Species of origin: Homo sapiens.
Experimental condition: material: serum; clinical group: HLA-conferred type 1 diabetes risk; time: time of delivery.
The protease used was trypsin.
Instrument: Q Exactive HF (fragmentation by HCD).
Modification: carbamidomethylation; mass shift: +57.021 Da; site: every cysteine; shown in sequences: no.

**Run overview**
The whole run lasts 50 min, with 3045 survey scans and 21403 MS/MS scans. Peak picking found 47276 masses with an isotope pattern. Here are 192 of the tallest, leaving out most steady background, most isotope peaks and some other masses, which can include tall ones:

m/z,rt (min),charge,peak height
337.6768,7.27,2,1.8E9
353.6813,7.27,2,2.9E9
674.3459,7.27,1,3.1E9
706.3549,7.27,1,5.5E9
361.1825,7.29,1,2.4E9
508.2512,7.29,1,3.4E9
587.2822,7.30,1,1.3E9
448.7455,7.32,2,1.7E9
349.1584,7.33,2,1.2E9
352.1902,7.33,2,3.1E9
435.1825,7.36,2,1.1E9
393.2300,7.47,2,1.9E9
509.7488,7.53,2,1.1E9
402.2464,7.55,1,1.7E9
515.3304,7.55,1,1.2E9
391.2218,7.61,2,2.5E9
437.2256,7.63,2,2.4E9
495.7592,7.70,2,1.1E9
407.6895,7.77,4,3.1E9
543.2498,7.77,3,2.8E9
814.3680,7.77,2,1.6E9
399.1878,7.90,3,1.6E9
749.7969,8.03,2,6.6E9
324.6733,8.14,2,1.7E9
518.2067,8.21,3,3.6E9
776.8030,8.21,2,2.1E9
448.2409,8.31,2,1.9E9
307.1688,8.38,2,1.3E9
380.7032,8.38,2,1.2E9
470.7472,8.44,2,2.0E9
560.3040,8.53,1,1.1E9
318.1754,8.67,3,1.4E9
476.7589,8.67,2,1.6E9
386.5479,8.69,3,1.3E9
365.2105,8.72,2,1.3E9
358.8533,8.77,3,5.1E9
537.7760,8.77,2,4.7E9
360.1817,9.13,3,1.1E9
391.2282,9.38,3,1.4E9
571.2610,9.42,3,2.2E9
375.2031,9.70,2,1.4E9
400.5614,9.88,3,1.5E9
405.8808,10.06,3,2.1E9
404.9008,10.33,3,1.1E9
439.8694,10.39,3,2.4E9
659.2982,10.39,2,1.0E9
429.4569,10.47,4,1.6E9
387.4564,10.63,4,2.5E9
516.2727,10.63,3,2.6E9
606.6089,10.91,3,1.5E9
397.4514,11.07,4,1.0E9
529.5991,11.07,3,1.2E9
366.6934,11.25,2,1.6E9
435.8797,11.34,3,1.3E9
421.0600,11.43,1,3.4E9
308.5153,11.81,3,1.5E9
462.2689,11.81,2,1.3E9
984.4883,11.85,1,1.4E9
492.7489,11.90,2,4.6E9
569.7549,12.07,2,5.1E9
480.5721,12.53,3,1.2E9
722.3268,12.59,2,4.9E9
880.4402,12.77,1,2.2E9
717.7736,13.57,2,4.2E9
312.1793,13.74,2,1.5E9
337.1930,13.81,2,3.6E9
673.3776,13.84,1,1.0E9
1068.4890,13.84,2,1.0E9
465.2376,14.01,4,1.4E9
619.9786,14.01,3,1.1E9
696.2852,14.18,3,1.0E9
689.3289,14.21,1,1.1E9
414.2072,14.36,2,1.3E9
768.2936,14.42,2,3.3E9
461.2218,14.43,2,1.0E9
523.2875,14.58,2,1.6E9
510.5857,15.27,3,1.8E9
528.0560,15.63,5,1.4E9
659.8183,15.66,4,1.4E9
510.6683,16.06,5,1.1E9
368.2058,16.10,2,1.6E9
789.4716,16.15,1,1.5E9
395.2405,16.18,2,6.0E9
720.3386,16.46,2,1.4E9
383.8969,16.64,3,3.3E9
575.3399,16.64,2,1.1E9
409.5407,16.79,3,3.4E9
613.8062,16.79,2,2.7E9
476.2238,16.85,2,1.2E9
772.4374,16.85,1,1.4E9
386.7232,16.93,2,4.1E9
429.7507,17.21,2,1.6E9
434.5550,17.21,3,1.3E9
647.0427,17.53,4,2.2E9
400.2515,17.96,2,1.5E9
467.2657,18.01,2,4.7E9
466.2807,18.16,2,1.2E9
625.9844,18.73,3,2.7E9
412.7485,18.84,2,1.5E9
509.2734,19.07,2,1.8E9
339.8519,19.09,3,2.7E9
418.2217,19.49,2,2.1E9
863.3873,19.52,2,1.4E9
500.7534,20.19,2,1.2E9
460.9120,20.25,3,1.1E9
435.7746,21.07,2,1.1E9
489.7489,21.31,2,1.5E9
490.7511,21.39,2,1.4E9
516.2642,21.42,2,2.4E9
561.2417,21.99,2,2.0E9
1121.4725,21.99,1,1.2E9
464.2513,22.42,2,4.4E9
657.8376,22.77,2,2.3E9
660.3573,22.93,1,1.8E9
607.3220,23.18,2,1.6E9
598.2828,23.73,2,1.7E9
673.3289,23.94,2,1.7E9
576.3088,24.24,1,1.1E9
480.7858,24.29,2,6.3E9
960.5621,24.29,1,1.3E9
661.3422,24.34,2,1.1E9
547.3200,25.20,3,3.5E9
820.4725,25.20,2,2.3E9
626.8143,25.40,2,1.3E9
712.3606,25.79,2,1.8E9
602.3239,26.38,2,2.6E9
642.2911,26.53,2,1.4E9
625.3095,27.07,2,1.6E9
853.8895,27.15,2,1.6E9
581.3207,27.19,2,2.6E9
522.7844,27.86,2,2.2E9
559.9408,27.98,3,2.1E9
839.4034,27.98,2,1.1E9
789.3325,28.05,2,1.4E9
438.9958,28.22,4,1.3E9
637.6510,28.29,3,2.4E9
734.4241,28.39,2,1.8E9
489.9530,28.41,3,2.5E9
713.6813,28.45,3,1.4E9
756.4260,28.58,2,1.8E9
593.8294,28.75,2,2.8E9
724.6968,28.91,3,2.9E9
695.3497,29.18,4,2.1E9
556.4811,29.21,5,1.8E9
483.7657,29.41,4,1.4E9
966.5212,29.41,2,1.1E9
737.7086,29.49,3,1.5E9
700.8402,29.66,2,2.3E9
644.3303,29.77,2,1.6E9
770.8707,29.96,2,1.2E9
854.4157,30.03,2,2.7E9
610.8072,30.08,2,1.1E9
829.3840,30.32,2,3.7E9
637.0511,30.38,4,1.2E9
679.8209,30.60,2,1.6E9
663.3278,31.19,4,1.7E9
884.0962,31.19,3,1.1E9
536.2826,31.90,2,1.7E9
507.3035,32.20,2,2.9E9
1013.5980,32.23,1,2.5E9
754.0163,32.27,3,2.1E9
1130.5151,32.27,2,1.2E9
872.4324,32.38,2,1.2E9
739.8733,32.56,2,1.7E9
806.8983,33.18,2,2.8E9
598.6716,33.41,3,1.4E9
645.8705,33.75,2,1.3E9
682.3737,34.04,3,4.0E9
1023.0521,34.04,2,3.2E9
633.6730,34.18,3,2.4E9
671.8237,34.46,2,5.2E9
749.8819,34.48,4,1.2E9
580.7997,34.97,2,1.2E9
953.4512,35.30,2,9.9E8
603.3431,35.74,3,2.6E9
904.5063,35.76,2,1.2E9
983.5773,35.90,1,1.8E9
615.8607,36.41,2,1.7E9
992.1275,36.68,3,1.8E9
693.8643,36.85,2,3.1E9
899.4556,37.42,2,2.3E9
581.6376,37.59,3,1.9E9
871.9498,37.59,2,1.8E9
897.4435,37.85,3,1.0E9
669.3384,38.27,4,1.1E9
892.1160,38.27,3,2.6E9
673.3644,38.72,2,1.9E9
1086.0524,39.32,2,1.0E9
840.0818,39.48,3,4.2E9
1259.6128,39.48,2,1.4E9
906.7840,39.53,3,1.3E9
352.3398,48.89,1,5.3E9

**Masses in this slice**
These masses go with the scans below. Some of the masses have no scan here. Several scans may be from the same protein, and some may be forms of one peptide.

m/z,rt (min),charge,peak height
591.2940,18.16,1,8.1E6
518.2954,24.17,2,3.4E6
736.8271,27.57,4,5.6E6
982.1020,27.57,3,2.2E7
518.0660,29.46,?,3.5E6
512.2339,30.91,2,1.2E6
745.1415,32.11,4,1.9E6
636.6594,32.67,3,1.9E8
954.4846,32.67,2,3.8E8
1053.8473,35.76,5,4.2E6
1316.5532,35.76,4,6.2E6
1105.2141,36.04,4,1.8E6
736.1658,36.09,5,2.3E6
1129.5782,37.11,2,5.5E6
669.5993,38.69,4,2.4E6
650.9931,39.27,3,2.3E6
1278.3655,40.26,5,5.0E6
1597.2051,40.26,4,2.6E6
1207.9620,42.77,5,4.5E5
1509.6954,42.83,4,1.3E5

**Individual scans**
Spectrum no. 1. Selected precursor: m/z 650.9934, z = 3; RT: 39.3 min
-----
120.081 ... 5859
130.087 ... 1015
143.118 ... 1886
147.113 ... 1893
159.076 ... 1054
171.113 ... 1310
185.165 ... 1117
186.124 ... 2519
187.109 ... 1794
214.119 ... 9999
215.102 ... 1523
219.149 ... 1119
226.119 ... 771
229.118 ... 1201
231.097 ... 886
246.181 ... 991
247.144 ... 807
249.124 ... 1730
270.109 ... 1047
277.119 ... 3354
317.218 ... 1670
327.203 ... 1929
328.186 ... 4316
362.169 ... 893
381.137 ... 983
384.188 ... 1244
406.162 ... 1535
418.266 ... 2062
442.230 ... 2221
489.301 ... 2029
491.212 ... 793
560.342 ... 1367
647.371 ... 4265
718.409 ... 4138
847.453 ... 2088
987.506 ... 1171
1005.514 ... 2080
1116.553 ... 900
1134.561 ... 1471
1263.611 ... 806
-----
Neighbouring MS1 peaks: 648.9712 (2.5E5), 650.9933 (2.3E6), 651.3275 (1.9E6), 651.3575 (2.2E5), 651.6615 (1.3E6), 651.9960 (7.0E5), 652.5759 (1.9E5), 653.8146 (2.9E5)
Putative IDs: {"(carb)-AVLDVFEEGTEASAATAVK": "80%", "another sequence or form": "20%"}
From: Alpha-1-antichymotrypsin (SERPINA3, P01011), if the peptide is right
Interpreted peaks:
m/z 120.081: imm(F)
m/z 130.087: y1-NH3+
m/z 143.118: int(AV-CO)
m/z 147.113: y1+
m/z 159.076: int(GT)
m/z 171.113: int(AV)
m/z 186.124: a2+
m/z 187.109: int(DV-CO)
m/z 214.119: b2+
m/z 215.102: int(DV)
m/z 219.149: int(VF-CO)
m/z 229.118: int(LD)
m/z 231.097: int(TE)
m/z 246.181: y2+
m/z 247.144: int(VF)
m/z 249.124: int(FE-CO)
m/z 277.119: int(FE)
m/z 317.218: y3+
m/z 327.203: b3+
m/z 328.186: int(VLD)
m/z 362.169: int(DVF)
m/z 406.162: int(FEE)
m/z 418.266: y4+
m/z 442.230: b4+
m/z 489.301: y5+
m/z 491.212: int(DVFE)
m/z 560.342: y6+
m/z 647.371: y7+
m/z 718.409: y8+
m/z 847.453: y9+
m/z 987.506: y11-H2O+
m/z 1005.514: y11+
m/z 1116.553: y12-H2O+
m/z 1134.561: y12+
m/z 1263.611: y13+

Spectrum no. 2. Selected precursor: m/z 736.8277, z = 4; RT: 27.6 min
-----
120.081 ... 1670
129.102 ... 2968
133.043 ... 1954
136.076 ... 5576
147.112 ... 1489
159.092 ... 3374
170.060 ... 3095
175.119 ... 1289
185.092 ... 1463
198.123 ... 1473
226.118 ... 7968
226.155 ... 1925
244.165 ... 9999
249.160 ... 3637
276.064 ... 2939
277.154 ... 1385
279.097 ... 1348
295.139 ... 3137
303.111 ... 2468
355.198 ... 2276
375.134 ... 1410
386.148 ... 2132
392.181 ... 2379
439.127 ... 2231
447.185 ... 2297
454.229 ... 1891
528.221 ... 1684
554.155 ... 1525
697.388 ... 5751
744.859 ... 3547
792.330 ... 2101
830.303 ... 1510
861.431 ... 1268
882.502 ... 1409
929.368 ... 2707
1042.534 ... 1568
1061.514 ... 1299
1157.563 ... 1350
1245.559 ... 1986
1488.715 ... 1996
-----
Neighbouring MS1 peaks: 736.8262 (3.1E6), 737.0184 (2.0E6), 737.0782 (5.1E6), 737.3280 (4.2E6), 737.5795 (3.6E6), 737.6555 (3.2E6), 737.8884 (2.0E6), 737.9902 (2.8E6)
Putative IDs: {"LYDYCDVPQCAAPSFDCGKPQVEPK": "90%"}
From: Plasminogen (PLG, P00747)
Interpreted peaks:
m/z 120.081: imm(F)
m/z 129.102: y1-H2O+
m/z 133.043: imm(C(cam))
m/z 136.076: imm(Y)
m/z 147.112: y1+
m/z 185.092: int(PS)
m/z 198.123: int(PQ-CO)
m/z 226.118: int(PQ)
m/z 226.155: y2-H2O+
m/z 244.165: y2+
m/z 249.160: a2+
m/z 276.064: int(CD)
m/z 277.154: b2+
m/z 279.097: int(YD)
m/z 303.111: int(CAA)
m/z 355.198: y3-H2O+
m/z 375.134: int(CDV)
m/z 386.148: int(PQC)
m/z 392.181: b3+
m/z 439.127: int(DYC)
m/z 447.185: int(PSFD)
m/z 454.229: int(PQVE)
m/z 528.221: int(PQCAA)
m/z 554.155: int(DYCD)
m/z 697.388: y6+
m/z 744.859: y13++
m/z 830.303: b6+
m/z 882.502: y8+
m/z 929.368: b7+
m/z 1042.534: y9+
m/z 1157.563: y10+
m/z 1488.715: y13+

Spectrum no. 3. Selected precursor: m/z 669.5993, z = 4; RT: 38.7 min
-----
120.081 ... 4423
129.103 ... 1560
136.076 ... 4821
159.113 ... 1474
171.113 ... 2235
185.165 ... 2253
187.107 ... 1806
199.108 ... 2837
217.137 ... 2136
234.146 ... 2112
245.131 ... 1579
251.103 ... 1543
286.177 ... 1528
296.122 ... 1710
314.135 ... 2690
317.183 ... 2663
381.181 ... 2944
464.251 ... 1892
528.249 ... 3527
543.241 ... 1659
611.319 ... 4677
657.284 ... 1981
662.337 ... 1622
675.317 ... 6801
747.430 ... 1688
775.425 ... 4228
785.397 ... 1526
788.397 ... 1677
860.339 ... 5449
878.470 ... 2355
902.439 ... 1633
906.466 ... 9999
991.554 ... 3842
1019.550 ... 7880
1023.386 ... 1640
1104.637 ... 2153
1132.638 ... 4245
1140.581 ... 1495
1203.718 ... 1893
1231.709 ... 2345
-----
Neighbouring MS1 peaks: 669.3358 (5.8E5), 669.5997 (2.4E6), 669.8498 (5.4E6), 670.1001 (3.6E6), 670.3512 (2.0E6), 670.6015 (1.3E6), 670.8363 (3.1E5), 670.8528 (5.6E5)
Putative IDs: {"FNRPFLMIIVPTDTQNIFFM(ox)SK": "99%"}
From: Alpha-1-antichymotrypsin (SERPINA3, P01011)
Interpreted peaks:
m/z 120.081: imm(F)
m/z 129.103: y1-H2O+
m/z 171.113: int(PT-CO)
m/z 199.108: int(PT)
m/z 234.146: y2+
m/z 245.131: int(PF)
m/z 296.122: int(PTD-H2O)
m/z 314.135: int(PTD)
m/z 317.183: y3-CH4SO+
m/z 381.181: y3+
m/z 464.251: y4-CH4SO+
m/z 528.249: y4+
m/z 543.241: int(PTDTQ)
m/z 611.319: y5-CH4SO+
m/z 657.284: int(PTDTQN)
m/z 662.337: b5+
m/z 675.317: y5+
m/z 747.430: a6+
m/z 775.425: b6+
m/z 788.397: y6+
m/z 878.470: b15-H2O++
m/z 902.439: y7+
m/z 906.466: b7+
m/z 991.554: a8+
m/z 1019.550: b8+
m/z 1104.637: a9+
m/z 1132.638: b9+
m/z 1231.709: b10+

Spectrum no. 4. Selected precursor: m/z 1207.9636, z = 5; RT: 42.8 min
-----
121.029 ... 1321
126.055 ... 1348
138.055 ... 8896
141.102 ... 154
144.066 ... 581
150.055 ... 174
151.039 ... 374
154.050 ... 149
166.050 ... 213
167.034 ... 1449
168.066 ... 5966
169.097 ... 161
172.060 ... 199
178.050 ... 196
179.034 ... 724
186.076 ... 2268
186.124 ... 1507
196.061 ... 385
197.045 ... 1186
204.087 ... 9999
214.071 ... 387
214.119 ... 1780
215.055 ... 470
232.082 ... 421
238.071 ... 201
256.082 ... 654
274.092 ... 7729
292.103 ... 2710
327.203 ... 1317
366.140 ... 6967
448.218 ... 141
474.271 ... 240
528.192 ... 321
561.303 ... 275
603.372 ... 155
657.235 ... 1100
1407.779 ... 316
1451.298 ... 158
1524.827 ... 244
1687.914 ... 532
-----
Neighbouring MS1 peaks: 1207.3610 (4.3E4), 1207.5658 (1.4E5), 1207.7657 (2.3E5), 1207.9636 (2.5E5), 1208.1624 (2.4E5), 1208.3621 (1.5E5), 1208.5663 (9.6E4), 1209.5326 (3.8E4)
Putative IDs: none found

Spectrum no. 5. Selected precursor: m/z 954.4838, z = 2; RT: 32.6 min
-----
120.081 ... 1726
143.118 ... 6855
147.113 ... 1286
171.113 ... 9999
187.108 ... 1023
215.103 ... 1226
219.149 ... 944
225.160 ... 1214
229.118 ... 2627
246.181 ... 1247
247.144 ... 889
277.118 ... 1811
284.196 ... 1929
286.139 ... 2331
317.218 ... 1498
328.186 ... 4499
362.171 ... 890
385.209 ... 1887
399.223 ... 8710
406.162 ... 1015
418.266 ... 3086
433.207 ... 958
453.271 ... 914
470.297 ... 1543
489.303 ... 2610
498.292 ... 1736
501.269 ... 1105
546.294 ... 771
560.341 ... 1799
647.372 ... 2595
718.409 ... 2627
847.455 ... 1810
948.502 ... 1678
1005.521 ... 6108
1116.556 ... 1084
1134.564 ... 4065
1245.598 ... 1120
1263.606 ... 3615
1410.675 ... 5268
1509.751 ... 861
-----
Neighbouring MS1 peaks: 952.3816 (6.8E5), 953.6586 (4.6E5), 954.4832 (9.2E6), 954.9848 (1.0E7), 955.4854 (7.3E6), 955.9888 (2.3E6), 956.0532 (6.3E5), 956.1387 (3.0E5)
Putative IDs: {"AVLDVFEEGTEASAATAVK": "99%"}
From: Alpha-1-antichymotrypsin (SERPINA3, P01011)
Interpreted peaks:
m/z 120.081: imm(F)
m/z 143.118: a2+
m/z 147.113: y1+
m/z 171.113: b2+
m/z 187.108: int(DV-CO)
m/z 215.103: int(DV)
m/z 219.149: int(VF-CO)
m/z 229.118: int(LD)
m/z 246.181: y2+
m/z 247.144: int(VF)
m/z 277.118: int(FE)
m/z 284.196: b3+
m/z 317.218: y3+
m/z 328.186: int(VLD)
m/z 362.171: int(DVF)
m/z 399.223: b4+
m/z 406.162: int(FEE)
m/z 418.266: y4+
m/z 470.297: a5+
m/z 489.303: y5+
m/z 498.292: b5+
m/z 560.341: y6+
m/z 647.372: y7+
m/z 718.409: y8+
m/z 847.455: y9+
m/z 948.502: y10+
m/z 1005.521: y11+
m/z 1116.556: y12-H2O+
m/z 1134.564: y12+
m/z 1245.598: y13-H2O+
m/z 1263.606: y13+
m/z 1410.675: y14+
m/z 1509.751: y15+

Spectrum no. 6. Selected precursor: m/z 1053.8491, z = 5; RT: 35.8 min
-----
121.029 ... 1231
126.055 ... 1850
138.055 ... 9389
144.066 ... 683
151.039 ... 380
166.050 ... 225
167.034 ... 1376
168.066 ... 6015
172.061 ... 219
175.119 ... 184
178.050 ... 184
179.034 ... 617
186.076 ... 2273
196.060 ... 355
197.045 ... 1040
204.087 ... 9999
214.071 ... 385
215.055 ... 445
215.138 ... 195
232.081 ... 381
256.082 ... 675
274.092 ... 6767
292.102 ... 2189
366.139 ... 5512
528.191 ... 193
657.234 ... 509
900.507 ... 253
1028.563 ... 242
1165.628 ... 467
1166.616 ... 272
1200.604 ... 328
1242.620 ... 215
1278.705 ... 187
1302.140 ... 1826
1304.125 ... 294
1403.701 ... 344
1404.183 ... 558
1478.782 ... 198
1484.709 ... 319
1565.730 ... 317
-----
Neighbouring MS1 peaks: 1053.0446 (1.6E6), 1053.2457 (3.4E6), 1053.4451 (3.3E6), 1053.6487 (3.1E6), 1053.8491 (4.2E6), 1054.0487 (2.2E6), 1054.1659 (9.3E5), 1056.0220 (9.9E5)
Putative IDs: {"FNLTETSEAEIHQSFQHLLR, glycosylated (about 2864 Da of glycan, composition uncertain), taking the precursor as the M+1 isotope peak": "90%"}
From: Alpha-1-antichymotrypsin (SERPINA3, P01011)
Interpreted peaks:
m/z 138.055: ox HexNAc fragment
m/z 144.066: ox HexNAc fragment
m/z 168.066: ox HexNAc-2H2O
m/z 175.119: y1+
m/z 186.076: ox HexNAc-H2O
m/z 204.087: ox HexNAc
m/z 215.138: int(LT)
m/z 366.139: ox HexHexNAc
m/z 528.191: ox Hex2HexNAc
m/z 900.507: y7+
m/z 1028.563: y8+
m/z 1165.628: y9+
m/z 1200.604: Y0++
m/z 1278.705: y10+
m/z 1302.140: Y1++
m/z 1478.782: y12+
m/z 1484.709: Y3++
m/z 1565.730: Y4++

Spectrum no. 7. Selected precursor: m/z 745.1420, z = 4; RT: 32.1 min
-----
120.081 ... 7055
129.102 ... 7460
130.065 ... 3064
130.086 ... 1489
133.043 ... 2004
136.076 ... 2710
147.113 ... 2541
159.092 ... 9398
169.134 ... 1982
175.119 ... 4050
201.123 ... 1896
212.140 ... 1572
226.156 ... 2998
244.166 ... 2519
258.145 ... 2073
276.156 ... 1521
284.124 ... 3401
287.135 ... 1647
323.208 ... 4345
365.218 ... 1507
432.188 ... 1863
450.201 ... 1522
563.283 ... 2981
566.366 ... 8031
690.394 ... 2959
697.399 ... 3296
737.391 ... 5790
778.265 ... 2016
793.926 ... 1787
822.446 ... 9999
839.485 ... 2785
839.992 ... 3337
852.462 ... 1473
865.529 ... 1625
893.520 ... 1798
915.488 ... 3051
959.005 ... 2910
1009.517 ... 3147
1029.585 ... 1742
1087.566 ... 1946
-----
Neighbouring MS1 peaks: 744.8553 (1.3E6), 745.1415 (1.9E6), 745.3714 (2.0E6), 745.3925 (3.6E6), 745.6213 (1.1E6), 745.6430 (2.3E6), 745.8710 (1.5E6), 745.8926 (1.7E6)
Putative IDs: {"(carb)-DKYILQGVTSWGLGCARPNKPGVYVR": "50%", "DK(carb)YILQGVTSWGLGCARPNKPGVYVR": "30%", "another sequence or form": "20%"}
From: Plasminogen (PLG, P00747), if the peptide is right
Interpreted peaks, assuming the first:
m/z 133.043: imm(C(cam))
m/z 136.076: imm(Y)
m/z 159.092: imm(W)
m/z 175.119: y1+
m/z 201.123: int(VT)
m/z 226.156: int(KP)
m/z 258.145: int(GVT)
m/z 287.135: b2+
m/z 432.188: b3-H2O+
m/z 450.201: b3+
m/z 563.283: b4+
m/z 690.394: y6+
m/z 737.391: y13++
m/z 793.926: y14++
m/z 822.446: y15++
m/z 915.488: y16++
m/z 959.005: y17++
m/z 1009.517: y18++
m/z 1029.585: y9+
m/z 1087.566: y20++

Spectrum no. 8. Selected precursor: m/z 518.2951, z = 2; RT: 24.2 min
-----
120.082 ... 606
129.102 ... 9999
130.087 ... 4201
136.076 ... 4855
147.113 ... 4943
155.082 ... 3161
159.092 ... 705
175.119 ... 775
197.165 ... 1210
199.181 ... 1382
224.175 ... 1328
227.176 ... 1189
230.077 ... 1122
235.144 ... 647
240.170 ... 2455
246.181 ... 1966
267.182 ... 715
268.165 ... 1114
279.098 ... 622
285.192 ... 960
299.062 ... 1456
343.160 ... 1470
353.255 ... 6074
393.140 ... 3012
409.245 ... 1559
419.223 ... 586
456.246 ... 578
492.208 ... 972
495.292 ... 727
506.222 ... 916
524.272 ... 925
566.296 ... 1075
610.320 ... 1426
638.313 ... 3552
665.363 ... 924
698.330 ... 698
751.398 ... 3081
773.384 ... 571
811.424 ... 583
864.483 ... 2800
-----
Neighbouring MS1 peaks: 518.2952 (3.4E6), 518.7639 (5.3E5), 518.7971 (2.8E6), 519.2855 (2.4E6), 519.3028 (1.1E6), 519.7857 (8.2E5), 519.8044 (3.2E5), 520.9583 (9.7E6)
Putative IDs: {"(carb)-KLINDYVK": "90%"}
From: Alpha-1-antichymotrypsin (SERPINA3, P01011)
Interpreted peaks:
m/z 129.102: y1-H2O+
m/z 130.087: y1-NH3+
m/z 136.076: imm(Y)
m/z 147.113: y1+
m/z 199.181: int(LI-CO)
m/z 227.176: int(LI)
m/z 230.077: int(ND)
m/z 246.181: y2+
m/z 267.182: b2-H2O+
m/z 268.165: b2-NH3+
m/z 279.098: int(DY)
m/z 285.192: b2+
m/z 343.160: int(IND)
m/z 393.140: int(NDY)
m/z 409.245: y3+
m/z 456.246: int(LIND)
m/z 492.208: int(NDYV)
m/z 495.292: b4-NH3+
m/z 506.222: int(INDY)
m/z 524.272: y4+
m/z 610.320: b5-NH3+
m/z 638.313: y5+
m/z 751.398: y6+
m/z 773.384: b6-NH3+
m/z 864.483: y7+

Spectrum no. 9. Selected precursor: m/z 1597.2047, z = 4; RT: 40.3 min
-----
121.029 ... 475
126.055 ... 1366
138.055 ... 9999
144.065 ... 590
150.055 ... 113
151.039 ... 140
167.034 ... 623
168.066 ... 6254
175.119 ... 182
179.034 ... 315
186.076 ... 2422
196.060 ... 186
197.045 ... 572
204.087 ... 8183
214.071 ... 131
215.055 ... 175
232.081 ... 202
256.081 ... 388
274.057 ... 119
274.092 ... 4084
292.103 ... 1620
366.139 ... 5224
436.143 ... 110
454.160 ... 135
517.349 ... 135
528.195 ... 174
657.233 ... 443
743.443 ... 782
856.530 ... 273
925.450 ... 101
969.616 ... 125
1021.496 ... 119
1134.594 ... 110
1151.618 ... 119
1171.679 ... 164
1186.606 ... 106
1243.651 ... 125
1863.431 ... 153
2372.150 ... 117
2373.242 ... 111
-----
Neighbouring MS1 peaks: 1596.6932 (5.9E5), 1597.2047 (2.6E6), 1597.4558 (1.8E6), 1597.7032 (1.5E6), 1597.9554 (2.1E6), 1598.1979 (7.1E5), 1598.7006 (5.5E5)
Putative IDs: unknown

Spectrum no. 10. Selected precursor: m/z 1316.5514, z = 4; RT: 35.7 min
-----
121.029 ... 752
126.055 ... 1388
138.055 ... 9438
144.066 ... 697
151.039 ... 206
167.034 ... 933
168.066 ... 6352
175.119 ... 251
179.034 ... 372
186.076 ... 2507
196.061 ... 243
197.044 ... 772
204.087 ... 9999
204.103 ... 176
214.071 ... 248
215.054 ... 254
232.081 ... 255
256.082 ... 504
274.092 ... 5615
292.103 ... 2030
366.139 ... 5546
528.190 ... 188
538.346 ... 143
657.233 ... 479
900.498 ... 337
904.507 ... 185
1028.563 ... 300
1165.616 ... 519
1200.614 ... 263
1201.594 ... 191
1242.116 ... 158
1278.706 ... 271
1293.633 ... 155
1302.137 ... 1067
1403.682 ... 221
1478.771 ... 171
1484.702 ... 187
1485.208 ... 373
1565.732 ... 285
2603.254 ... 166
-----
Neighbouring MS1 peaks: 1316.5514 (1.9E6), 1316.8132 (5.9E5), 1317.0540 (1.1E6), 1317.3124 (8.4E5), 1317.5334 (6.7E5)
Putative IDs: {"FN(HexNAc5Hex6NeuAc3)LTETSEAEIHQSFQHLLR via the M+2 peak": "90%"}
From: Alpha-1-antichymotrypsin (SERPINA3, P01011)
Interpreted peaks:
m/z 138.055: ox HexNAc fragment
m/z 144.066: ox HexNAc fragment
m/z 168.066: ox HexNAc-2H2O
m/z 175.119: y1+
m/z 186.076: ox HexNAc-H2O
m/z 204.087: ox HexNAc
m/z 274.092: ox NeuAc-H2O
m/z 292.103: ox NeuAc
m/z 366.139: ox HexHexNAc
m/z 528.190: ox Hex2HexNAc
m/z 538.346: y4+
m/z 657.233: ox HexHexNAcNeuAc
m/z 900.498: y7+
m/z 1028.563: y8+
m/z 1165.616: y9+
m/z 1278.706: y10+
m/z 1302.137: Y1++
m/z 1403.682: Y2++
m/z 1478.771: y12+
m/z 1484.702: Y3++
m/z 1485.208: Y3++ isotope
m/z 1565.732: Y4++
m/z 2603.254: Y1+

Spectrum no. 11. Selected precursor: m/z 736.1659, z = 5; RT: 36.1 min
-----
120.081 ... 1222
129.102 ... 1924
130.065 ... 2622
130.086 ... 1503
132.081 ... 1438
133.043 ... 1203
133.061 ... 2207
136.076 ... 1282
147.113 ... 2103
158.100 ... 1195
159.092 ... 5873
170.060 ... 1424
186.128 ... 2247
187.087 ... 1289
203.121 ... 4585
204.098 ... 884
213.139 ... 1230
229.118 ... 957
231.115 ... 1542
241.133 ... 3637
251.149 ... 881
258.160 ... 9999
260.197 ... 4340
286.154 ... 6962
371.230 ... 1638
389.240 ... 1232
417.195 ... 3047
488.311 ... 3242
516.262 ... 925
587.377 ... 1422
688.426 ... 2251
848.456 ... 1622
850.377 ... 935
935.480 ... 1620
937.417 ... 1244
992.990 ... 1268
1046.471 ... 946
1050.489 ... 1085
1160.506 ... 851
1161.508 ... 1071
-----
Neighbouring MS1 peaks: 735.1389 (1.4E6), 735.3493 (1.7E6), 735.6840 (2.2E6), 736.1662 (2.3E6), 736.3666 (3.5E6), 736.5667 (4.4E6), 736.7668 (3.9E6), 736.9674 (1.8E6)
Putative IDs: {"WVMVPMM(ox)SLHHLTIPYFRDEELSCTVVELK": "45%", "WVMVPM(ox)MSLHHLTIPYFRDEELSCTVVELK": "45%"}
From: Alpha-1-antichymotrypsin (SERPINA3, P01011)
Interpreted peaks, assuming the first:
m/z 120.081: imm(F)
m/z 129.102: y1-H2O+
m/z 130.086: y1-NH3+
m/z 133.043: imm(C(cam))
m/z 136.076: imm(Y)
m/z 147.113: y1+
m/z 159.092: imm(W)
m/z 203.121: int(VM-CO)
m/z 229.118: int(VE)
m/z 231.115: int(VM)
m/z 251.149: int(LH)
m/z 258.160: a2+
m/z 260.197: y2+
m/z 286.154: b2+
m/z 371.230: y3-H2O+
m/z 389.240: y3+
m/z 417.195: b3+
m/z 488.311: y4+
m/z 516.262: b4+
m/z 587.377: y5+
m/z 688.426: y6+
m/z 848.456: y7+
m/z 935.480: y8+
m/z 992.990: y16++

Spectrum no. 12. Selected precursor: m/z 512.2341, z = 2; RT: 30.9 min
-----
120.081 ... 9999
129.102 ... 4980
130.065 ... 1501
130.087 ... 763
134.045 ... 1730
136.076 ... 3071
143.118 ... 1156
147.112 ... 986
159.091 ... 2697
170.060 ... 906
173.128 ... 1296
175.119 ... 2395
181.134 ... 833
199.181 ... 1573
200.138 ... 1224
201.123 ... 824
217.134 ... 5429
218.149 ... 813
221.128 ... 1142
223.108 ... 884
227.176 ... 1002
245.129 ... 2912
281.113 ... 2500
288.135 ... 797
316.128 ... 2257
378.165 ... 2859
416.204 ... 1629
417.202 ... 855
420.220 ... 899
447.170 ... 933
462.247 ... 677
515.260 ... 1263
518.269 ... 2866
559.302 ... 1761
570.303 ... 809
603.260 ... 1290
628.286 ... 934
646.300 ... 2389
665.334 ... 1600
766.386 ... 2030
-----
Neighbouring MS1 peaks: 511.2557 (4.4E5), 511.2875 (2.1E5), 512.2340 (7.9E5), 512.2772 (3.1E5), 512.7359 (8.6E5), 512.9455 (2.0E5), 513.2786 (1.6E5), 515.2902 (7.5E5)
Putative IDs: {"AKWEMPFD": "98%"}
From: Alpha-1-antichymotrypsin (SERPINA3, P01011)
Interpreted peaks:
m/z 120.081: imm(F)
m/z 134.045: y1+
m/z 159.091: imm(W)
m/z 200.138: b2+
m/z 281.113: y2+
m/z 378.165: y3+
m/z 447.170: int(WEM)
m/z 515.260: b4+
m/z 628.286: b5-H2O+
m/z 646.300: b5+

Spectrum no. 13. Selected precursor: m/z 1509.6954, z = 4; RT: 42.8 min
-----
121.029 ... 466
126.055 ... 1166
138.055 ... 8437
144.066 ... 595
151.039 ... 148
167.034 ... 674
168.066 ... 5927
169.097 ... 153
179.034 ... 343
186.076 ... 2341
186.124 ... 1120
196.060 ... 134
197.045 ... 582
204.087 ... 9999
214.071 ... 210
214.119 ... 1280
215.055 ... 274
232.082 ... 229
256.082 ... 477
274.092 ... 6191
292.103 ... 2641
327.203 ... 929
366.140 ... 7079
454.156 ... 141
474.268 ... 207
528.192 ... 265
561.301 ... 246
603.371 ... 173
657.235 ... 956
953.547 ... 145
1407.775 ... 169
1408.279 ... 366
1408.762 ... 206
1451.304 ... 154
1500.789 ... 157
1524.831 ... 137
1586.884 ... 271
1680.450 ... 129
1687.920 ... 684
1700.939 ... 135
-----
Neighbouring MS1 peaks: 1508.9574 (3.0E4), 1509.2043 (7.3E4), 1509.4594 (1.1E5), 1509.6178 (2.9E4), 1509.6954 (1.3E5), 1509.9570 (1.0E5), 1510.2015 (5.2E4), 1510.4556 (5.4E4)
Putative IDs: no confident match

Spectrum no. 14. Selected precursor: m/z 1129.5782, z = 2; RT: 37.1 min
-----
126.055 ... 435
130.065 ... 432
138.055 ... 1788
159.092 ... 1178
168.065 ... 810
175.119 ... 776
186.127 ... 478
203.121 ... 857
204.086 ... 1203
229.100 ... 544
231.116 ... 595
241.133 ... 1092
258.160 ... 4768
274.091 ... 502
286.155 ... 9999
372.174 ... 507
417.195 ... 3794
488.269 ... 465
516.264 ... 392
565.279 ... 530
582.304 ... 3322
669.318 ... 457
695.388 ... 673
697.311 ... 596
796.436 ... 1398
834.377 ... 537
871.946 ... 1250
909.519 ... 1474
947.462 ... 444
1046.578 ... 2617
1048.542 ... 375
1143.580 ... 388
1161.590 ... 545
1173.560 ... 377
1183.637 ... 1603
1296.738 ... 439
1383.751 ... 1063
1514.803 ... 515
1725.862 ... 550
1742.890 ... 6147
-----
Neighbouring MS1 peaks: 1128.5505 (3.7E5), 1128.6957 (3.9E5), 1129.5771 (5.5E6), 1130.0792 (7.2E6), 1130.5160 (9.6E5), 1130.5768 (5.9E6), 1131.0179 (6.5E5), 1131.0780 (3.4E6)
Putative IDs: {"WVMVPMMSLHHLTIPYFR": "99%"}
From: Alpha-1-antichymotrypsin (SERPINA3, P01011)
Interpreted peaks:
m/z 159.092: imm(W)
m/z 175.119: y1+
m/z 203.121: int(VM-CO)
m/z 229.100: int(PM)
m/z 231.116: int(VM)
m/z 258.160: a2+
m/z 286.155: b2+
m/z 417.195: b3+
m/z 488.269: a4+
m/z 516.264: b4+
m/z 565.279: y4-NH3+
m/z 582.304: y4+
m/z 695.388: y5+
m/z 697.311: int(PMMSLH)
m/z 796.436: y6+
m/z 871.946: y14++
m/z 909.519: y7+
m/z 1046.578: y8+
m/z 1183.637: y9+
m/z 1383.751: y11+
m/z 1514.803: y12+
m/z 1725.862: y14-NH3+
m/z 1742.890: y14+

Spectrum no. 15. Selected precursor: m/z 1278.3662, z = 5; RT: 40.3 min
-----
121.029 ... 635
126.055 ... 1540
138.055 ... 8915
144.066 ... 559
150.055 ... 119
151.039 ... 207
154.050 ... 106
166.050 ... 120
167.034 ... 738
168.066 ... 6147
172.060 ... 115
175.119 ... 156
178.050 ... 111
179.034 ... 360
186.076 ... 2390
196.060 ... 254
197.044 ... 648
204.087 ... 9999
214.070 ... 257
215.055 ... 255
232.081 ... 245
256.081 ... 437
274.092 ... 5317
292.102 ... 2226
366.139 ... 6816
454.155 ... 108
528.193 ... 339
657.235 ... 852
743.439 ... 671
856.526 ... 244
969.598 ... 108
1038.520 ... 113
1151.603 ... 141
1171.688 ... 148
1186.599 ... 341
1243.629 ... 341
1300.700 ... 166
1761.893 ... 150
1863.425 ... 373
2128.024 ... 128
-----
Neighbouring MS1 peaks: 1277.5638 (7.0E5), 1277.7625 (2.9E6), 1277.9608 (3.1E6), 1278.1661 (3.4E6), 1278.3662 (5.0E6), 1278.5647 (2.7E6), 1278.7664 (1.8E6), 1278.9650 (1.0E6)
Putative IDs: {"YTGNASALFILPDQDKMEEVEAMLLPETLKR, glycosylated (about 2864 Da of glycan, composition uncertain), taking the precursor as the M+1 isotope peak": "90%"}
From: Alpha-1-antichymotrypsin (SERPINA3, P01011)
Interpreted peaks:
m/z 138.055: ox HexNAc fragment
m/z 144.066: ox HexNAc fragment
m/z 168.066: ox HexNAc-2H2O
m/z 175.119: y1+
m/z 186.076: ox HexNAc-H2O
m/z 204.087: ox HexNAc
m/z 366.139: ox HexHexNAc
m/z 528.193: ox Hex2HexNAc
m/z 743.439: y6+
m/z 856.526: y7+
m/z 969.598: y8+
m/z 1038.520: b10+
m/z 1151.603: b11+
m/z 1171.688: y10+
m/z 1186.599: y20++
m/z 1761.893: Y0++
m/z 1863.425: Y1++

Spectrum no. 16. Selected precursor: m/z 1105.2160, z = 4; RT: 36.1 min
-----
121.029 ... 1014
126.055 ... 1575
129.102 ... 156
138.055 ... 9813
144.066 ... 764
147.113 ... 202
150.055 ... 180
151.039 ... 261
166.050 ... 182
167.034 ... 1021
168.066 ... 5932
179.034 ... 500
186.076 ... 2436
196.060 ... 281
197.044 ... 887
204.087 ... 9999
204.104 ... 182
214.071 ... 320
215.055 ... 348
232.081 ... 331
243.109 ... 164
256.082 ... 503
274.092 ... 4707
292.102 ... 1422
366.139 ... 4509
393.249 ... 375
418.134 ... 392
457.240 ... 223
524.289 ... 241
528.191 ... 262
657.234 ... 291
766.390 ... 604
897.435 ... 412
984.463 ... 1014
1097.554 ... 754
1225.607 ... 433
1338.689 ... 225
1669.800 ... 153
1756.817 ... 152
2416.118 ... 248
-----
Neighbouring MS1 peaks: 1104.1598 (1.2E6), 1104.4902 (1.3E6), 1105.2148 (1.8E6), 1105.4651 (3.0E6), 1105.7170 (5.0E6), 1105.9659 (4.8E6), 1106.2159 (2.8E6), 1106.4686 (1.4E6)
Putative IDs: no confident match

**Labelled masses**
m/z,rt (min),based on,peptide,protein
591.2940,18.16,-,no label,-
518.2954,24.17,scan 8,(carb)-KLINDYVK,SERPINA3
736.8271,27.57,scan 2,LYDYCDVPQCAAPSFDCGKPQVEPK,PLG
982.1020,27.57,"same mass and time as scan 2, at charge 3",LYDYCDVPQCAAPSFDCGKPQVEPK,PLG
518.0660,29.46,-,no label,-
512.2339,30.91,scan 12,AKWEMPFD,SERPINA3
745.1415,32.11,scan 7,(carb)-DKYILQGVTSWGLGCARPNKPGVYVR (only a guess),"PLG, if the peptide is right"
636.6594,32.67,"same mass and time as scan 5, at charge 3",AVLDVFEEGTEASAATAVK,SERPINA3
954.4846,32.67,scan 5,AVLDVFEEGTEASAATAVK,SERPINA3
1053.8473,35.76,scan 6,"FNLTETSEAEIHQSFQHLLR carrying about 2864 Da of N-glycan of unsettled composition, taking the precursor as the M+1 isotope peak",SERPINA3
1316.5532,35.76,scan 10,FN(HexNAc5Hex6NeuAc3)LTETSEAEIHQSFQHLLR via the M+2 peak,SERPINA3
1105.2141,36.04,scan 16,no label,-
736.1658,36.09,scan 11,WVMVPMM(ox)SLHHLTIPYFRDEELSCTVVELK (site uncertain),SERPINA3
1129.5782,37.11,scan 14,WVMVPMMSLHHLTIPYFR,SERPINA3
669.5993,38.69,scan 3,FNRPFLMIIVPTDTQNIFFM(ox)SK,SERPINA3
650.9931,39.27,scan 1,(carb)-AVLDVFEEGTEASAATAVK (uncertain),"SERPINA3, if the peptide is right"
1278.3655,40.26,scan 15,"YTGNASALFILPDQDKMEEVEAMLLPETLKR with an N-glycan of about 2864 Da, composition not settled, taking the precursor as the M+1 isotope peak",SERPINA3
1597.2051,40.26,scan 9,no label,-
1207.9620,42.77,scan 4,no label,-
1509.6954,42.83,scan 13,no label,-

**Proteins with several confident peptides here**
- Scans 3, 5, 6, 8, 10, 11, 12, 14 and 15: 8 peptides of Alpha-1-antichymotrypsin (SERPINA3, P01011). These scans cover residues 105-124, 178-185, 215-222, 238-298, 361-379 and 395-416 of its 423 residues. Scan 1 may belong here too.